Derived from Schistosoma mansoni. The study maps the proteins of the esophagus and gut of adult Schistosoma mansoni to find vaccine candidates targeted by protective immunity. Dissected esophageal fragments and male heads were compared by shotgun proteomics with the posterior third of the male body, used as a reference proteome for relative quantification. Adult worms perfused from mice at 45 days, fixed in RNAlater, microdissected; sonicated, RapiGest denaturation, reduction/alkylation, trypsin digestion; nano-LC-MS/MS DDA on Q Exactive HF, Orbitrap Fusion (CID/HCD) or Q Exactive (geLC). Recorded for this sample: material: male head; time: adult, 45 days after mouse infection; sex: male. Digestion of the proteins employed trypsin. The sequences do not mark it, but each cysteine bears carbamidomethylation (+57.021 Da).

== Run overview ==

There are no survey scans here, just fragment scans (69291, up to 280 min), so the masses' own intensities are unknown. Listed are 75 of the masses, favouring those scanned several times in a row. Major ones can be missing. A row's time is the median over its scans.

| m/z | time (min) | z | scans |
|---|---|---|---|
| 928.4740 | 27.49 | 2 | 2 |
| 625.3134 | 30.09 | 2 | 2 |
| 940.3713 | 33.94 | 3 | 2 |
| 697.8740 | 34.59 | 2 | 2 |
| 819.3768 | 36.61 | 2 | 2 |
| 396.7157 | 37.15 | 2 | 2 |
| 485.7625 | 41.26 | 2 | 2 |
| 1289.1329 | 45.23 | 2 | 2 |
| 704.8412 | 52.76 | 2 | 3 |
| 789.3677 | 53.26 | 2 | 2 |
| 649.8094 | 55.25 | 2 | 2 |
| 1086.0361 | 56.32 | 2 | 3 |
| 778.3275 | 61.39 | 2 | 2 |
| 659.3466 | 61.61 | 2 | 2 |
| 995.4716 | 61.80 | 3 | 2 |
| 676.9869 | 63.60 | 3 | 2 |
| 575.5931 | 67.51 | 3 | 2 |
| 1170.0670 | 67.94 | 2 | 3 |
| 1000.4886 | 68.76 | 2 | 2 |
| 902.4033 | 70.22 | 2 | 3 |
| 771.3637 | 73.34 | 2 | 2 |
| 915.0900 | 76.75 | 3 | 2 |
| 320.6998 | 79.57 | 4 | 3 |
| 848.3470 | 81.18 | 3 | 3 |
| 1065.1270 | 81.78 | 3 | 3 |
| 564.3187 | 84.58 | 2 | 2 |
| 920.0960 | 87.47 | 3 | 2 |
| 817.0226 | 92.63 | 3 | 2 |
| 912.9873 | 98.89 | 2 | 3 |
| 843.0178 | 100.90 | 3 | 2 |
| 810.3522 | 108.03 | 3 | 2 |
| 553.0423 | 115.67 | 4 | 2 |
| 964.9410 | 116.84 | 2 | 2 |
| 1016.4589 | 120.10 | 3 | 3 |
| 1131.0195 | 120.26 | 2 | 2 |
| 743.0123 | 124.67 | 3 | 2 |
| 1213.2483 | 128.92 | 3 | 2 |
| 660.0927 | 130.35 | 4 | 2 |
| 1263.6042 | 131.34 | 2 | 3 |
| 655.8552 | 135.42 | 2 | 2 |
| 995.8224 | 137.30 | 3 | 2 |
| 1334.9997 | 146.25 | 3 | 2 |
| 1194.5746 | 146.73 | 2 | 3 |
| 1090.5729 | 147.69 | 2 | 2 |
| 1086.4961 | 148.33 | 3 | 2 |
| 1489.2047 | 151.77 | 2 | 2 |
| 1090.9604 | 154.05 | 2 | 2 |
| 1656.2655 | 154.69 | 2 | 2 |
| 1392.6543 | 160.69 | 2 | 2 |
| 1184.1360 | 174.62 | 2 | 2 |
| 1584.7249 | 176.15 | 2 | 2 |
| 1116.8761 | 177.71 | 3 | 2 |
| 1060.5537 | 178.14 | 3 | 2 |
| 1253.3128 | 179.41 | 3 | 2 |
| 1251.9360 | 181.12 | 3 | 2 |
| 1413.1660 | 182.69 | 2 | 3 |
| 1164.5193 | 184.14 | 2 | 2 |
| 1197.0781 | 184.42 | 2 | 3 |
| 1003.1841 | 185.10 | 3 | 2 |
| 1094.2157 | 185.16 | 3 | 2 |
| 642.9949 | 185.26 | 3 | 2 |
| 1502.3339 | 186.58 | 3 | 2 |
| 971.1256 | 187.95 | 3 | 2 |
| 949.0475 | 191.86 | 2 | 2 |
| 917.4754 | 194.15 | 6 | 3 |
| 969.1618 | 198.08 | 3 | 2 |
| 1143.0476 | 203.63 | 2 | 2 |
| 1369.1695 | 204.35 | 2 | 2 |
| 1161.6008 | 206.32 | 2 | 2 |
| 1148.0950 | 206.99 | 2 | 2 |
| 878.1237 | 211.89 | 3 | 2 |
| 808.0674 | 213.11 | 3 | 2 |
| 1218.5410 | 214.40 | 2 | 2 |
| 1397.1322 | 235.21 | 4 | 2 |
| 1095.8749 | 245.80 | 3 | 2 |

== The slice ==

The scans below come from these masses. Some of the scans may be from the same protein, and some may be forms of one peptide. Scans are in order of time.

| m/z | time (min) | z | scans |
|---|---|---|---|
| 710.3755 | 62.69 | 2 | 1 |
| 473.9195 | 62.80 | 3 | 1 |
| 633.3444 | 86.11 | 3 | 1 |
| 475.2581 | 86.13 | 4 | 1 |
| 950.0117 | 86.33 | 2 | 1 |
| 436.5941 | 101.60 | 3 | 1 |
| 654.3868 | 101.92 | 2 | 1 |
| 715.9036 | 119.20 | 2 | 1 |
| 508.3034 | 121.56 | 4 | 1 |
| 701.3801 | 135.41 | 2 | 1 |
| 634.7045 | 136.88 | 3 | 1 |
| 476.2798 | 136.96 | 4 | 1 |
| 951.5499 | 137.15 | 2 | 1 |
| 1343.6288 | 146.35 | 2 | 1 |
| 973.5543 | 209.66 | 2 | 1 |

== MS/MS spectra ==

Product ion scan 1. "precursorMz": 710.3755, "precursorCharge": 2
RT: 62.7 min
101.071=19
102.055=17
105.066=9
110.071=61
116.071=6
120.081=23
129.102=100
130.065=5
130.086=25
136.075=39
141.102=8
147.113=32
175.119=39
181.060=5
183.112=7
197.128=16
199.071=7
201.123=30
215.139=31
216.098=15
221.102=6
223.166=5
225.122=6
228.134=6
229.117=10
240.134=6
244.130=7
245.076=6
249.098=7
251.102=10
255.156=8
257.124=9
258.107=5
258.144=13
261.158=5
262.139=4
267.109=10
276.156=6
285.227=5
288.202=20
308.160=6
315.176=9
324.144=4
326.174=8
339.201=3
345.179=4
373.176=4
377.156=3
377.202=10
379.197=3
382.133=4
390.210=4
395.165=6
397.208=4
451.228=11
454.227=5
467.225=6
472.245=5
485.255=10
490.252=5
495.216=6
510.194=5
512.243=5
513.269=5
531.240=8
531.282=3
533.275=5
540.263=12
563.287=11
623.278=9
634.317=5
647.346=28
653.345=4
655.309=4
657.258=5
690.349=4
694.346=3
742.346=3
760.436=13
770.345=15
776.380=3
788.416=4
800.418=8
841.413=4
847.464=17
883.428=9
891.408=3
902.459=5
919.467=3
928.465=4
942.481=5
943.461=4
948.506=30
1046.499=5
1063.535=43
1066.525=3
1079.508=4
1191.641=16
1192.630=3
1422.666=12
Peaks accounted for: 175.119: y1, 390.210: y3, 647.346: y6, 760.436: y7, 847.464: y8, 948.506: y9, 1063.535: y10, 1191.641: y11, 229.117: b2, 472.245: b4, 373.176: y3-NH3, 315.176: y6-H2O 2+, 1046.499: y10-NH3, 339.201: b3-H2O, 454.227: b4-H2O, 201.123: a2, 240.134: internal SLG-H2O, 258.144: internal SLG, 345.179: internal KDT, 101.071: imm. Q
Assignment: DIKDTSLGSLSQR (0.99)
From: 26S proteasome non-ATPase regulatory subunit 7 (M67 family) (G4LX53)

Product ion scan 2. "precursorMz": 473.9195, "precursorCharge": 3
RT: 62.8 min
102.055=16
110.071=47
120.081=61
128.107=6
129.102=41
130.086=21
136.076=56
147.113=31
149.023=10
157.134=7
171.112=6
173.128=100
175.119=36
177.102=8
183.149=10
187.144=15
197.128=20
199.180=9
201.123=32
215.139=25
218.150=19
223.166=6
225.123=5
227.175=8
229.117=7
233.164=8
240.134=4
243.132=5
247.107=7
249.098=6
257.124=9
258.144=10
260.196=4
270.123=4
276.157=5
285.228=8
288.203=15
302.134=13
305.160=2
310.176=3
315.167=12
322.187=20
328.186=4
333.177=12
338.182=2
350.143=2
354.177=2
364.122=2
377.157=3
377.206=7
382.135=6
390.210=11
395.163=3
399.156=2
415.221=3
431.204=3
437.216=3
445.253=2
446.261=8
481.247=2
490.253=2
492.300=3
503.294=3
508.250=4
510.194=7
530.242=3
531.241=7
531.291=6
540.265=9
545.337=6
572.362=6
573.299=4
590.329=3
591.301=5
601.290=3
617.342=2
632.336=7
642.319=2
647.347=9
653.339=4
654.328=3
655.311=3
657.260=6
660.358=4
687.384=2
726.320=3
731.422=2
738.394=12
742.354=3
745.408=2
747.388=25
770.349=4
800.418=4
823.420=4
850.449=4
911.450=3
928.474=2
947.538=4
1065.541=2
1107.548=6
The same neutral mass as scan 1, at another charge and at about the same time. Recurring here: scan 1's b2, y1, y3 and y6.
Peaks accounted for: 175.119: y1, 390.210: y3, 503.294: y4, 590.329: y5, 647.347: y6, 229.117: b2, 573.299: b5, 315.167: y6-H2O 2+, 642.319: b6-H2O, 201.123: a2
Assignment: DIKDTSLGSLSQR (0.90)
From: 26S proteasome non-ATPase regulatory subunit 7 (M67 family) (G4LX53)
Probable co-eluting peptide: IDEHQFIYTEK, charge 3, m/z 474.90; its peaks: 147.113: y1, 276.157: y2, 377.206: y3, 540.265: y4, 770.349: b6, 800.418: y6, 928.474: y7, 1065.541: y8

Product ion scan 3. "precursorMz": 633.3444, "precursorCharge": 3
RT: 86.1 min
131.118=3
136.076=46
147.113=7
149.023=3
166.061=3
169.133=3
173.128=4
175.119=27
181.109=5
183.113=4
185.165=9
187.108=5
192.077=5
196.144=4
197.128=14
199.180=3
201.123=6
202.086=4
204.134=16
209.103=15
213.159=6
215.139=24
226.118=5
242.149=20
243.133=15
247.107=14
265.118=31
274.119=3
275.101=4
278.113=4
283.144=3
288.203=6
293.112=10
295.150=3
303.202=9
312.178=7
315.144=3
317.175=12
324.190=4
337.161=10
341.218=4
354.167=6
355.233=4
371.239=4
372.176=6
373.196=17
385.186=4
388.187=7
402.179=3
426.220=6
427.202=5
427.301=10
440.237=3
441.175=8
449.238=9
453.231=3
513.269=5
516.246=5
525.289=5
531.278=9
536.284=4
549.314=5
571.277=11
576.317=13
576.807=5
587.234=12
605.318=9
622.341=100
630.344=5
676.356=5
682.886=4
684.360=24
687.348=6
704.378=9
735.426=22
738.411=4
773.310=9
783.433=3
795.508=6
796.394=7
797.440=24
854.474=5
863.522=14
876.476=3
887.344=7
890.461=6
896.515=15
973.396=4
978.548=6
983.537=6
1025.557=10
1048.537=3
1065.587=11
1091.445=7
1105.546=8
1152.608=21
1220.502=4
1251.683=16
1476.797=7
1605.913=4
Peaks accounted for: 175.119: y1, 312.178: y2, 426.220: y3, 525.289: y4, 622.341: y5, 735.426: y6, 863.522: y7, 978.548: y8, 1065.587: y9, 1152.608: y10, 576.807: y10 2+, 1251.683: y11, 682.886: y12 2+, 1605.913: y14, 293.112: b2, 295.150: y2-NH3, 605.318: y5-NH3, 876.476: y15-NH3 2+, 275.101: b2-H2O, 388.187: b3-H2O, 516.246: b4-H2O, 265.118: a2, 341.218: internal QLV, 355.233: internal LQL, 136.076: imm. Y
Assignment: EYLQLVSSDKLPVNHR (0.99)
From: 26S proteasome non-ATPase regulatory subunit 7 (M67 family) (G4LX53)
Probable co-eluting peptide: AHQLVMEGFNWCHDR, charge 3, m/z 633.95; its peaks: 209.103: b2, 337.161: b3, 427.202: y3, 549.314: b5, 587.234: y4, 773.310: y5, 1091.445: y8

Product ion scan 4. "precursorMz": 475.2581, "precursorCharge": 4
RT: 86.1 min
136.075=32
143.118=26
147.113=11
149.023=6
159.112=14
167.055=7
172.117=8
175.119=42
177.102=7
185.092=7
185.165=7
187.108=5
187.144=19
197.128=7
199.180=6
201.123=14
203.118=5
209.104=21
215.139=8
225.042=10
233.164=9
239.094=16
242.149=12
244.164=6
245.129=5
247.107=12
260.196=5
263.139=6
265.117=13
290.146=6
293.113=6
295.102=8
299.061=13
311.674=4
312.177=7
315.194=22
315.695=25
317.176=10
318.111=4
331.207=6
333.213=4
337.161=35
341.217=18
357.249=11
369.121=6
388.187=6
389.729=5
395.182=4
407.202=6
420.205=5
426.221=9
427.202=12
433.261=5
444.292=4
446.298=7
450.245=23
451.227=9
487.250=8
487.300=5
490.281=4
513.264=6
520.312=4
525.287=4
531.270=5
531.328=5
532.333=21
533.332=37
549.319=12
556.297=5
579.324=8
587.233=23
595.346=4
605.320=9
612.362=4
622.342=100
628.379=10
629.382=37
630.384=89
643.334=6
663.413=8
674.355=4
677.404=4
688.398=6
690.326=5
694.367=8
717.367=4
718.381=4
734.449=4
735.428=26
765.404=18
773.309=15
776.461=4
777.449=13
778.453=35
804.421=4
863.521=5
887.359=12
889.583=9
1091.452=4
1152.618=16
Same neutral mass as scan 3, in a different charge state and at about the same time. The peaks in common include that scan's y1, y2, y3, y4, y5, y6, y7 and y10.
Peaks accounted for: 175.119: y1, 312.177: y2, 426.221: y3, 525.287: y4, 622.342: y5, 311.674: y5 2+, 735.428: y6, 863.521: y7, 1152.618: y10, 293.113: b2, 605.320: y5-NH3, 388.187: b3-H2O, 265.117: a2, 341.217: internal QLV, 136.075: imm. Y
Assignment: EYLQLVSSDKLPVNHR (0.99)
From: 26S proteasome non-ATPase regulatory subunit 7 (M67 family) (G4LX53)
Probable co-eluting peptide: AHQLVMEGFNWCHDR, charge 4, m/z 475.71; its peaks: 209.104: b2, 290.146: y2, 337.161: b3, 427.202: y3, 450.245: b4, 587.233: y4, 773.309: y5, 887.359: y6, 1091.452: y8

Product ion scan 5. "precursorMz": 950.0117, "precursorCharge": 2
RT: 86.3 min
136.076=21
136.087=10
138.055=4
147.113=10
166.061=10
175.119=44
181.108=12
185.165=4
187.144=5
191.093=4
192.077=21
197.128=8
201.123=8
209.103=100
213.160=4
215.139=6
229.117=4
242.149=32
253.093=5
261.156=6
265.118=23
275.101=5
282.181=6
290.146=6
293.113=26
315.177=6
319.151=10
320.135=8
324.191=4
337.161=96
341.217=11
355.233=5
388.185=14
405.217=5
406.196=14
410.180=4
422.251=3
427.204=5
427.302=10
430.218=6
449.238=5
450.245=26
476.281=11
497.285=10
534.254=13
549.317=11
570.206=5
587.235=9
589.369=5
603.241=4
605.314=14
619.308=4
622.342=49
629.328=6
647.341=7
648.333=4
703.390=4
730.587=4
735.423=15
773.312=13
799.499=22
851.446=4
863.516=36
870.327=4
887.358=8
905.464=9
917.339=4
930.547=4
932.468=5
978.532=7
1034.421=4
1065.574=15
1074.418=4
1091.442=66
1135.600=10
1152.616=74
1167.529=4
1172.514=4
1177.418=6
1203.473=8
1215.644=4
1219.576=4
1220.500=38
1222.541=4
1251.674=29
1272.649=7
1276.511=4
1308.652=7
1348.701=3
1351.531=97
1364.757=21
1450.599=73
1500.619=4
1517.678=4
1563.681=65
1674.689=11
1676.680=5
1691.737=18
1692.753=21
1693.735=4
Peaks accounted for: 175.119: y1, 622.342: y5, 735.423: y6, 863.516: y7, 1065.574: y9, 1152.616: y10, 1251.674: y11, 1364.757: y12, 293.113: b2, 406.196: b3, 534.254: b4, 647.341: b5, 605.314: y5-NH3, 275.101: b2-H2O, 388.185: b3-H2O, 629.328: b5-H2O, 265.118: a2, 341.217: internal QLV, 355.233: internal LQL, 136.076: imm. Y
Assignment: EYLQLVSSDKLPVNHR picked at isotope +1 (0.99)
From: 26S proteasome non-ATPase regulatory subunit 7 (M67 family) (G4LX53)

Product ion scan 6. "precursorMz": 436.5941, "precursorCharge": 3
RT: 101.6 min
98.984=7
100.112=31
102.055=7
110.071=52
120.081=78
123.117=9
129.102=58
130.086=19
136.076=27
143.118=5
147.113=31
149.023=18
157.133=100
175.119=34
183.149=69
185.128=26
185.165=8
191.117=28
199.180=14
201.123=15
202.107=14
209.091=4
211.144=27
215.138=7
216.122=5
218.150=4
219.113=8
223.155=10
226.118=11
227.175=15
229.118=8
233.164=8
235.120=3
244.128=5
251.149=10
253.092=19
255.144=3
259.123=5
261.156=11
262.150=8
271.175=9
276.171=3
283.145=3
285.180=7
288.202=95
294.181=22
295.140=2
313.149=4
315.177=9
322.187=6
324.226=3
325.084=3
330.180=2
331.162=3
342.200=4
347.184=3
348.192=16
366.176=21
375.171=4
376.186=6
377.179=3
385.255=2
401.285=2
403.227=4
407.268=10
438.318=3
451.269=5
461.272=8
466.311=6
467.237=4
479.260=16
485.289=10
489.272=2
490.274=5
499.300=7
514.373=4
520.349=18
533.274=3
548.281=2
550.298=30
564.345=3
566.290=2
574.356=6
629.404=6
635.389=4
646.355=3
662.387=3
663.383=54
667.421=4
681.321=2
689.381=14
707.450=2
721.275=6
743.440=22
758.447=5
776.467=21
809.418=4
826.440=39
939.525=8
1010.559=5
Peaks accounted for: 147.113: y1, 261.156: y2, 348.192: y3, 461.272: y4, 574.356: y5, 689.381: y6, 826.440: y7, 939.525: y8, 1010.559: y9, 185.128: b2, 129.102: y1-H2O, 130.086: y1-NH3, 244.128: y2-NH3, 330.180: y3-H2O, 331.162: y3-NH3, 809.418: y7-NH3, 157.133: a2, 322.187: internal ALH, 342.200: internal DLI, 366.176: internal LHD, 479.260: internal LHDL, 110.071: imm. H
Assignment: AILALHDLISNK (0.99)
From: 26S proteasome non-ATPase regulatory subunit 7 (M67 family) (G4LX53)

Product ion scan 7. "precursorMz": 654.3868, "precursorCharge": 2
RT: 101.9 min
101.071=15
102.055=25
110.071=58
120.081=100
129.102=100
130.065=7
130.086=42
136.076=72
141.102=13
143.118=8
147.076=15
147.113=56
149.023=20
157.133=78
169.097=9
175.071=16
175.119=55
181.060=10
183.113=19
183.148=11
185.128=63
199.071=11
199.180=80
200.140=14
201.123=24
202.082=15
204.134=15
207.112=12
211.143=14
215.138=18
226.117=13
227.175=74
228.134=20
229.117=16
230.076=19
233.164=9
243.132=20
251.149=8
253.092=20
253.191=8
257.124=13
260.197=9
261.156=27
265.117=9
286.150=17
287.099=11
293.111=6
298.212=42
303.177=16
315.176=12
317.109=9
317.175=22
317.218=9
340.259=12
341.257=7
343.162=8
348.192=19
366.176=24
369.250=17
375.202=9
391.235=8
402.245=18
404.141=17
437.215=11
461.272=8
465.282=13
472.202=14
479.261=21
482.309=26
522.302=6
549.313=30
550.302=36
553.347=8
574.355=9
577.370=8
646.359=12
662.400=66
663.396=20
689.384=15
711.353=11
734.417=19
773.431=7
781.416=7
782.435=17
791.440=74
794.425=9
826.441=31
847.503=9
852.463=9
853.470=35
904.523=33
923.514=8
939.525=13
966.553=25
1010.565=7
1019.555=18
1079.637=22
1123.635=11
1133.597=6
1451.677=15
The same neutral mass as scan 6, in a different charge state and at about the same time. The peaks in common include scan 6's y2, y3, y4, y5, y6, y7, y8 and y9.
Peaks accounted for: 147.113: y1, 261.156: y2, 348.192: y3, 461.272: y4, 574.355: y5, 689.384: y6, 826.441: y7, 939.525: y8, 1010.565: y9, 1123.635: y10, 185.128: b2, 298.212: b3, 369.250: b4, 734.417: b7, 847.503: b8, 129.102: y1-H2O, 130.086: y1-NH3, 157.133: a2, 341.257: a4, 366.176: internal LHD, 437.215: internal ALHD, 479.261: internal LHDL, 110.071: imm. H
Assignment: AILALHDLISNK (0.99)
From: 26S proteasome non-ATPase regulatory subunit 7 (M67 family) (G4LX53)
Probable co-eluting peptide: SSNDLELFVQR, charge 2, m/z 654.33; its peaks: 175.071: b2, 175.119: y1, 303.177: y2, 402.245: y3, 404.141: b4, 549.313: y4, 662.400: y5, 791.440: y6, 904.523: y7, 1019.555: y8, 1133.597: y9

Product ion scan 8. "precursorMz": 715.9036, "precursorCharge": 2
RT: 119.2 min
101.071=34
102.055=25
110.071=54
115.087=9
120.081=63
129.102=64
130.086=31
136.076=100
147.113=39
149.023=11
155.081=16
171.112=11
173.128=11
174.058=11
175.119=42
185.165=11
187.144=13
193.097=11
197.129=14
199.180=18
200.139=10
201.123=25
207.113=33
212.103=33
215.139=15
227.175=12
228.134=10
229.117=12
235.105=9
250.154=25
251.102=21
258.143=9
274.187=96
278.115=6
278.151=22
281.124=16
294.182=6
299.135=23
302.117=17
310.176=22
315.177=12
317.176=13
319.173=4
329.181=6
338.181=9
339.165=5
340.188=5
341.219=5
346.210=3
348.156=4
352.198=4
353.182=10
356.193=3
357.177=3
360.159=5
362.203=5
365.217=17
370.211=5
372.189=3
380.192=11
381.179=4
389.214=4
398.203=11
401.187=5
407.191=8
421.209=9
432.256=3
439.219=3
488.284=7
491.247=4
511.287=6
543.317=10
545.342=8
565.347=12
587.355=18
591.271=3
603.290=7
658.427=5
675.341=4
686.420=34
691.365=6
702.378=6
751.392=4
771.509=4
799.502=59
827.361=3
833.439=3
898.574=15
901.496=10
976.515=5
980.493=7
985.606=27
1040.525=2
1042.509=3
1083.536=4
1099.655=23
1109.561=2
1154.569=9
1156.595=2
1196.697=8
Peaks accounted for: 175.119: y1, 274.187: y2, 389.214: y3, 488.284: y4, 587.355: y5, 686.420: y6, 799.502: y7, 898.574: y8, 985.606: y9, 1099.655: y10, 1196.697: y11, 235.105: b2, 372.189: y3-NH3, 207.113: a2, 281.124: internal PNS-H2O, 299.135: internal PNS, 398.203: internal PNSV, 511.287: internal PNSVL, 136.076: imm. Y
Assignment: YAPNSVLVVVDVR (0.99)
From: 26S proteasome non-ATPase regulatory subunit 7 (M67 family) (G4LX53)

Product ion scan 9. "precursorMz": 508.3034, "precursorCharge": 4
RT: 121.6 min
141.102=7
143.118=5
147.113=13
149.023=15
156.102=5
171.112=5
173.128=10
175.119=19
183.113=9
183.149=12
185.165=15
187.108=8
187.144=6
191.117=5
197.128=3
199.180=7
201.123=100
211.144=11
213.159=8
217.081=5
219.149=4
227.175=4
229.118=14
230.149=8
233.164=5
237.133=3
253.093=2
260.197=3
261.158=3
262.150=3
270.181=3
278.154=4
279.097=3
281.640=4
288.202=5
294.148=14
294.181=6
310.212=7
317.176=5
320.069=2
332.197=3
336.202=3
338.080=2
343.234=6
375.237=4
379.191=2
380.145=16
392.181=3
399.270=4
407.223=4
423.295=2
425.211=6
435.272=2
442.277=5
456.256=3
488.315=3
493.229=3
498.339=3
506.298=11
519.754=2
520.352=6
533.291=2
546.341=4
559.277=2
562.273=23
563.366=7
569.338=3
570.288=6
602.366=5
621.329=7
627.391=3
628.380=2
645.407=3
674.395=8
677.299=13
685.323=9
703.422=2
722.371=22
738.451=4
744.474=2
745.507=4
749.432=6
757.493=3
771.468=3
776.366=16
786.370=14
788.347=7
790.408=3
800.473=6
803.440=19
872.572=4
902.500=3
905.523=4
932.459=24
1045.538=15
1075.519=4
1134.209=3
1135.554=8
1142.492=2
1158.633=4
Peaks accounted for: 175.119: y1, 262.150: y2, 425.211: y3, 562.273: y4, 281.640: y4 2+, 677.299: y5, 776.366: y6, 932.459: y8, 1045.538: y9, 1158.633: y10, 563.366: b5, 872.572: b8, 211.144: b2-NH3, 310.212: b3-NH3, 546.341: b5-NH3, 270.181: internal LGV, 336.202: internal VVH, 423.295: internal PLVL, 435.272: internal VVVH
Assignment: KVVVHPLVLLGVVDHYSR (0.99)
From: 26S proteasome non-ATPase regulatory subunit 7 (M67 family) (G4LX53)

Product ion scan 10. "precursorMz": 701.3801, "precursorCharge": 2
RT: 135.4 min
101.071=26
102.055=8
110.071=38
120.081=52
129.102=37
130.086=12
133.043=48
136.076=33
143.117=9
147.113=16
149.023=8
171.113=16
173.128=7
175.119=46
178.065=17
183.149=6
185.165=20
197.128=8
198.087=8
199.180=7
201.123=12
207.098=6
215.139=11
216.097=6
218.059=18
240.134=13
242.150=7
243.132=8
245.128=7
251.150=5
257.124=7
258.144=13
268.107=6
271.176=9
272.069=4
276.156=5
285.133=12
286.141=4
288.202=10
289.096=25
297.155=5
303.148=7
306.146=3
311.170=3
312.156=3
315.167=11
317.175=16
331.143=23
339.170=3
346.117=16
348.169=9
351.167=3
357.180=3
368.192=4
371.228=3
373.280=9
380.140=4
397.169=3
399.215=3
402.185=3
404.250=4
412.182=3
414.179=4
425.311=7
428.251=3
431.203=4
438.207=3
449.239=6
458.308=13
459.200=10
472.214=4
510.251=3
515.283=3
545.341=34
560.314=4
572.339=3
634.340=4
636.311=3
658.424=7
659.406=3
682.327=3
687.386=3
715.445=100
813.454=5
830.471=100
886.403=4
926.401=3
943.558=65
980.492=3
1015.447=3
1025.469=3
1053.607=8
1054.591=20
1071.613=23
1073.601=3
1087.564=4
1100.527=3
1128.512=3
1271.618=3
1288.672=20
Peaks accounted for: 175.119: y1, 288.202: y2, 458.308: y4, 545.341: y5, 658.424: y6, 715.445: y7, 830.471: y8, 943.558: y9, 1071.613: y10, 1288.672: y12, 171.113: b2, 331.143: b3, 459.200: b4, 271.176: y2-NH3, 1053.607: y10-H2O, 1054.591: y10-NH3, 143.117: a2, 303.148: a3, 431.203: a4, 173.128: internal LS-CO, 201.123: internal LS, 218.059: internal GC, 240.134: internal GLS-H2O, 242.150: internal QL, 258.144: internal GLS, 286.141: internal LDG, 289.096: internal CQ, 315.167: internal GLSG, 346.117: internal GCQ, 371.228: internal LSGL, 101.071: imm. Q, 133.043: imm. C(cam)
Assignment: IGCQLDGLSGLLR (0.99)
From: 26S proteasome non-ATPase regulatory subunit 7 (M67 family) (G4LX53)

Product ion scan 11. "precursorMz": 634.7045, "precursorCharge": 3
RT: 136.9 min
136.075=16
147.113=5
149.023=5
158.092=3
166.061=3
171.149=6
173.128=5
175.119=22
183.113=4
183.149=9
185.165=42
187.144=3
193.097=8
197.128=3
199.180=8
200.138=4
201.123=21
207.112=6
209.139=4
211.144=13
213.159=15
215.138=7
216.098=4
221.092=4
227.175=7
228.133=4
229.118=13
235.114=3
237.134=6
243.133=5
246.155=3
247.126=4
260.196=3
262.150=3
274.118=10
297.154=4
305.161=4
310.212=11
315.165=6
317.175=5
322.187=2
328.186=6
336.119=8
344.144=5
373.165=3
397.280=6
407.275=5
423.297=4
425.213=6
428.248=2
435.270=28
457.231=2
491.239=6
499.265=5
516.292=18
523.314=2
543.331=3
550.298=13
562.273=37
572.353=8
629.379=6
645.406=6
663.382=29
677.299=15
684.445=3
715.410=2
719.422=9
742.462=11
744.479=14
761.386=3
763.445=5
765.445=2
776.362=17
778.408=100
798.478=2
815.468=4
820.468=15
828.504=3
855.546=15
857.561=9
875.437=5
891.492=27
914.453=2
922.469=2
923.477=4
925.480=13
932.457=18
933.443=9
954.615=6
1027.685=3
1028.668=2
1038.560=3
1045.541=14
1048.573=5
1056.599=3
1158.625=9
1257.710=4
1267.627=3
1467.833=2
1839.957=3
Against scan 9, this peptide measures about 128.09 Da lighter. Recurring here: scan 9's y2, y3, y4, y5, y6, y8, y9 and y10. Shifted by that mass: scan 9's b5 to 435.270 (b4 here), b8 to 744.479 (b7 here).
Peaks accounted for: 175.119: y1, 262.150: y2, 425.213: y3, 562.273: y4, 677.299: y5, 776.362: y6, 875.437: y7, 932.457: y8, 1045.541: y9, 1158.625: y10, 1467.833: y13, 435.270: b4, 645.406: b6, 744.479: b7, 857.561: b8, 158.092: y1-NH3, 914.453: y8-H2O, 171.149: a2, 407.275: a4, 310.212: internal PLV, 423.297: internal PLVL, 136.075: imm. Y
Assignment: VVVHPLVLLGVVDHYSR (0.99)
From: 26S proteasome non-ATPase regulatory subunit 7 (M67 family) (G4LX53)
Probable co-eluting peptide: GYDITFGLINR, charge 2, m/z 634.84; its peaks: 221.092: b2, 336.119: b3, 572.353: y5, 719.422: y6, 820.468: y7, 1048.573: y9

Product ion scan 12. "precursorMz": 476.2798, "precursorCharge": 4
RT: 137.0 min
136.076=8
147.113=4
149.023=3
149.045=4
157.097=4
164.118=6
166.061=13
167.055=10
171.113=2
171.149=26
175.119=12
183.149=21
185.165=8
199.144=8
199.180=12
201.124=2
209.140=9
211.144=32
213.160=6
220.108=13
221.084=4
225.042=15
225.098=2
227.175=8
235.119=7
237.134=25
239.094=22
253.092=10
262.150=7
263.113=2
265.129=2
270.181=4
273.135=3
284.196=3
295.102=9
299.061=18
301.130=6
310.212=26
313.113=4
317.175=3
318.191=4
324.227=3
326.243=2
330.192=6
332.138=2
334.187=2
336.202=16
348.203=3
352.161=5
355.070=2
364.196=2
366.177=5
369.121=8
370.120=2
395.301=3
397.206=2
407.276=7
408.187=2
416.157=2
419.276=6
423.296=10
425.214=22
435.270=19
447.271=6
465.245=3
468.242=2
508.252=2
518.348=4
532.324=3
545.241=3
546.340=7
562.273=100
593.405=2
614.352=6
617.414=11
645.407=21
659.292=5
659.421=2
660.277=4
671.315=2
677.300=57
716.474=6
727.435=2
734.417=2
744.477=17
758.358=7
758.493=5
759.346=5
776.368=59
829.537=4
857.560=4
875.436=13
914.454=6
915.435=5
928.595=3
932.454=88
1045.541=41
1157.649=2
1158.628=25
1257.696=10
Same neutral mass as scan 11, in a different charge state and at about the same time. Recurring here: that scan's y3, y4, y5, y6, y7, y8, y9 and y10.
Peaks accounted for: 175.119: y1, 262.150: y2, 425.214: y3, 562.273: y4, 677.300: y5, 776.368: y6, 875.436: y7, 932.454: y8, 1045.541: y9, 1158.628: y10, 1257.696: y11, 734.417: y13 2+, 199.144: b2, 435.270: b4, 532.324: b5, 645.407: b6, 744.477: b7, 857.560: b8, 408.187: y3-NH3, 545.241: y4-NH3, 659.292: y5-H2O, 660.277: y5-NH3, 758.358: y6-H2O, 759.346: y6-NH3, 914.454: y8-H2O, 915.435: y8-NH3, 171.149: a2, 407.276: a4, 617.414: a6, 157.097: internal GV, 171.113: internal LG, 183.149: internal PL-CO, 185.165: internal LV-CO, 199.180: internal LL-CO, 209.140: internal VH-CO, 211.144: internal PL, 213.160: internal LV, 225.098: internal DH-CO, 227.175: internal LL, 235.119: internal HP, 237.134: internal VH, 253.092: internal DH, 270.181: internal LGV, 273.135: internal HY-CO, 284.196: internal LLG, 301.130: internal HY, 310.212: internal PLV, 326.243: internal LVL, 334.187: internal VHP, 336.202: internal VVH, 348.203: internal HPL, 352.161: internal VDH, 416.157: internal DHY, 423.296: internal PLVL, 447.271: internal VHPL, 593.405: internal PLVLLG, 136.076: imm. Y
Assignment: VVVHPLVLLGVVDHYSR (0.98)
From: 26S proteasome non-ATPase regulatory subunit 7 (M67 family) (G4LX53)

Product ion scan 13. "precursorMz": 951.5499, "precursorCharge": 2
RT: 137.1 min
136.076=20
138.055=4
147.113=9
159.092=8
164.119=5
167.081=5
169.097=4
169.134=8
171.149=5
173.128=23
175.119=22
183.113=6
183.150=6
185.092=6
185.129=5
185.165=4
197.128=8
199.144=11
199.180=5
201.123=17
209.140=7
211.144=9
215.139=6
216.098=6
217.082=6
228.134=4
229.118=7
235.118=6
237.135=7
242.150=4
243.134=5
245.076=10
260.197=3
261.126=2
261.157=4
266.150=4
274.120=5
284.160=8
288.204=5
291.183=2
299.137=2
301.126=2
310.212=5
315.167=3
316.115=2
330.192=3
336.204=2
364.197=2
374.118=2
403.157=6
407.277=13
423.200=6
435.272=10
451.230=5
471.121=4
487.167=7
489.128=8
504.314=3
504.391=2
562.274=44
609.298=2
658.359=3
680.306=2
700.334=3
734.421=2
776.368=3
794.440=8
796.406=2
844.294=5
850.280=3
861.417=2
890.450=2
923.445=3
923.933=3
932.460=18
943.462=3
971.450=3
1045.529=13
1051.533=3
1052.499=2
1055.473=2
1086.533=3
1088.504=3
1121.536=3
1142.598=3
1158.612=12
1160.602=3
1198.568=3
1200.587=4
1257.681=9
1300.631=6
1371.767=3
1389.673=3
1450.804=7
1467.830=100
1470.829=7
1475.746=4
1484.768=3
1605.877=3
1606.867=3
The same neutral mass as scan 12, in a different charge state and at about the same time. Recurring here: that scan's b2, b4, y1, y4, y6, y8, y11 and y13 2+.
Peaks accounted for: 175.119: y1, 562.274: y4, 776.368: y6, 932.460: y8, 1257.681: y11, 1467.830: y13, 734.421: y13 2+, 199.144: b2, 435.272: b4, 1450.804: y13-NH3, 794.440: y14-NH3 2+, 171.149: a2, 407.277: a4, 183.150: internal PL-CO, 209.140: internal VH-CO, 211.144: internal PL, 235.118: internal HP, 237.135: internal VH, 310.212: internal PLV, 336.204: internal VVH, 451.230: internal VVDH, 136.076: imm. Y
Assignment: VVVHPLVLLGVVDHYSR (0.99)
From: 26S proteasome non-ATPase regulatory subunit 7 (M67 family) (G4LX53)

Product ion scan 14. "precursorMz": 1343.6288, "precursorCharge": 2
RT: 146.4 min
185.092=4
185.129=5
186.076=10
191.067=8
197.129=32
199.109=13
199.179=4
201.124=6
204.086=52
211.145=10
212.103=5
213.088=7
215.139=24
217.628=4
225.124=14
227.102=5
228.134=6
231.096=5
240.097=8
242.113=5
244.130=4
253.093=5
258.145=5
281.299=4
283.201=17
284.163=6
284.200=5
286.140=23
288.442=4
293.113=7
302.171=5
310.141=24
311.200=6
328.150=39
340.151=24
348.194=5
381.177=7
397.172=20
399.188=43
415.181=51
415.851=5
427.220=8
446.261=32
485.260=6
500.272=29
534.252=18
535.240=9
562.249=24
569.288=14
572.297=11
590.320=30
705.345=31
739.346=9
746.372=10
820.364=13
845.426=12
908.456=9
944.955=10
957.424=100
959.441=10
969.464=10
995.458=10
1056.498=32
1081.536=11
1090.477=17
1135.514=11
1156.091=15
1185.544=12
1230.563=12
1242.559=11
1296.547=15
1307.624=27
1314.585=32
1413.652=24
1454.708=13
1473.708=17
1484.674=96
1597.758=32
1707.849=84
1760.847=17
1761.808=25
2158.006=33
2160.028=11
Peaks accounted for: 446.261: y4, 590.320: y6, 705.345: y7, 820.364: y8, 957.424: y9, 1056.498: y10, 1185.544: y11, 1314.585: y12, 1413.652: y13, 1484.674: y14, 1597.758: y15, 1760.847: y16, 415.181: b4, 572.297: y6-H2O, 1296.547: y12-H2O, 225.124: b2-H2O, 340.151: b3-H2O, 397.172: b4-H2O, 215.139: a2, 185.092: internal SP, 185.129: internal IA, 199.109: internal PT, 211.145: internal LP, 213.088: internal TE-H2O, 231.096: internal TE, 242.113: internal GSP, 253.093: internal HD, 284.200: internal IAV, 286.140: internal IDG, 310.141: internal PTE-H2O, 328.150: internal PTE, 348.194: internal AYI, 399.188: internal PTEA, 562.249: internal PTEAY
Assignment: EIDGLPTEAYIAVEEVHDDGSPTTK (0.90)
From: 26S proteasome non-ATPase regulatory subunit 7 (M67 family) (G4LX53)

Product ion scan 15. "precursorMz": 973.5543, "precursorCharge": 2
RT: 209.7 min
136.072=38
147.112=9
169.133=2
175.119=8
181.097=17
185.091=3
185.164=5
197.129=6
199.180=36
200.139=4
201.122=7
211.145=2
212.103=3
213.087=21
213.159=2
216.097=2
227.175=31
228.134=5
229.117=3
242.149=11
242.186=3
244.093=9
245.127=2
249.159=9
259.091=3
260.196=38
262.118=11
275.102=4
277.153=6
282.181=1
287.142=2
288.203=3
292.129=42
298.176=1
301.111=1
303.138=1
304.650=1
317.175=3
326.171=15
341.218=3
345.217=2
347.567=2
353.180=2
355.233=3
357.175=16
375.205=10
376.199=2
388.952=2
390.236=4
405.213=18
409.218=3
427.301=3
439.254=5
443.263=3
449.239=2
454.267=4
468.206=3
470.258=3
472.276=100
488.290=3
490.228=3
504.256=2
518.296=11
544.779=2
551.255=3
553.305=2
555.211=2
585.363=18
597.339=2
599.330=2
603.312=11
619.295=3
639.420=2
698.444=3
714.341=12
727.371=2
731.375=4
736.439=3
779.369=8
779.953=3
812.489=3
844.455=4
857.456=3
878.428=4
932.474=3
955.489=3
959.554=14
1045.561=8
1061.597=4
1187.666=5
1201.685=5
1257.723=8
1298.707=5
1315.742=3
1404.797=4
Peaks accounted for: 147.112: y1, 260.196: y2, 472.276: y4, 585.363: y5, 698.444: y6, 812.489: y7, 959.554: y8, 1187.666: y10, 227.175: b2, 390.236: b3, 518.296: b4, 242.186: y2-H2O, 454.267: y4-H2O, 1298.707: y11-NH3, 199.180: a2, 326.171: internal LPD, 341.218: internal NLL, 357.175: internal LQD, 375.205: internal IFN, 405.213: internal IYQ, 439.254: internal LLPD, 470.258: internal LQDI, 490.228: internal DIFN
Assignment: IIYQLQDIFNLLPDLK (0.99)
From: 26S proteasome non-ATPase regulatory subunit 7 (M67 family) (G4LX53)

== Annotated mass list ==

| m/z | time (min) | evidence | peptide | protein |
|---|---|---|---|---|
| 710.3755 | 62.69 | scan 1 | DIKDTSLGSLSQR | 26S proteasome non-ATPase regulatory subunit 7 (M67 family) (G4LX53) |
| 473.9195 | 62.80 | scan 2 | DIKDTSLGSLSQR | 26S proteasome non-ATPase regulatory subunit 7 (M67 family) (G4LX53) |
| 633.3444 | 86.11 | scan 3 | EYLQLVSSDKLPVNHR | 26S proteasome non-ATPase regulatory subunit 7 (M67 family) (G4LX53) |
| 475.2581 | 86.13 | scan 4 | EYLQLVSSDKLPVNHR | 26S proteasome non-ATPase regulatory subunit 7 (M67 family) (G4LX53) |
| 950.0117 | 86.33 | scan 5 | EYLQLVSSDKLPVNHR picked at isotope +1 | 26S proteasome non-ATPase regulatory subunit 7 (M67 family) (G4LX53) |
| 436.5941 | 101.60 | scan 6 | AILALHDLISNK | 26S proteasome non-ATPase regulatory subunit 7 (M67 family) (G4LX53) |
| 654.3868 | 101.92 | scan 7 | AILALHDLISNK | 26S proteasome non-ATPase regulatory subunit 7 (M67 family) (G4LX53) |
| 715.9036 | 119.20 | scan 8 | YAPNSVLVVVDVR | 26S proteasome non-ATPase regulatory subunit 7 (M67 family) (G4LX53) |
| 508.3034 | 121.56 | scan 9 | KVVVHPLVLLGVVDHYSR | 26S proteasome non-ATPase regulatory subunit 7 (M67 family) (G4LX53) |
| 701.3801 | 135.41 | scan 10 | IGCQLDGLSGLLR | 26S proteasome non-ATPase regulatory subunit 7 (M67 family) (G4LX53) |
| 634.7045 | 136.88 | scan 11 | VVVHPLVLLGVVDHYSR | 26S proteasome non-ATPase regulatory subunit 7 (M67 family) (G4LX53) |
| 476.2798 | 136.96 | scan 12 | VVVHPLVLLGVVDHYSR | 26S proteasome non-ATPase regulatory subunit 7 (M67 family) (G4LX53) |
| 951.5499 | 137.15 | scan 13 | VVVHPLVLLGVVDHYSR | 26S proteasome non-ATPase regulatory subunit 7 (M67 family) (G4LX53) |
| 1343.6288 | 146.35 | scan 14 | EIDGLPTEAYIAVEEVHDDGSPTTK | 26S proteasome non-ATPase regulatory subunit 7 (M67 family) (G4LX53) |
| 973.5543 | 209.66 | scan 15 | IIYQLQDIFNLLPDLK | 26S proteasome non-ATPase regulatory subunit 7 (M67 family) (G4LX53) |

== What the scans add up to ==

- Scans 1, 2, 3, 4, 5, 6, 7, 8, 9, 10, 11, 12, 13, 14 and 15: 9 peptides of 26S proteasome non-ATPase regulatory subunit 7 (M67 family) (G4LX53). These scans cover residues 23-40, 131-143, 146-170, 195-220, 227-258 and 285-296 of its 360 residues.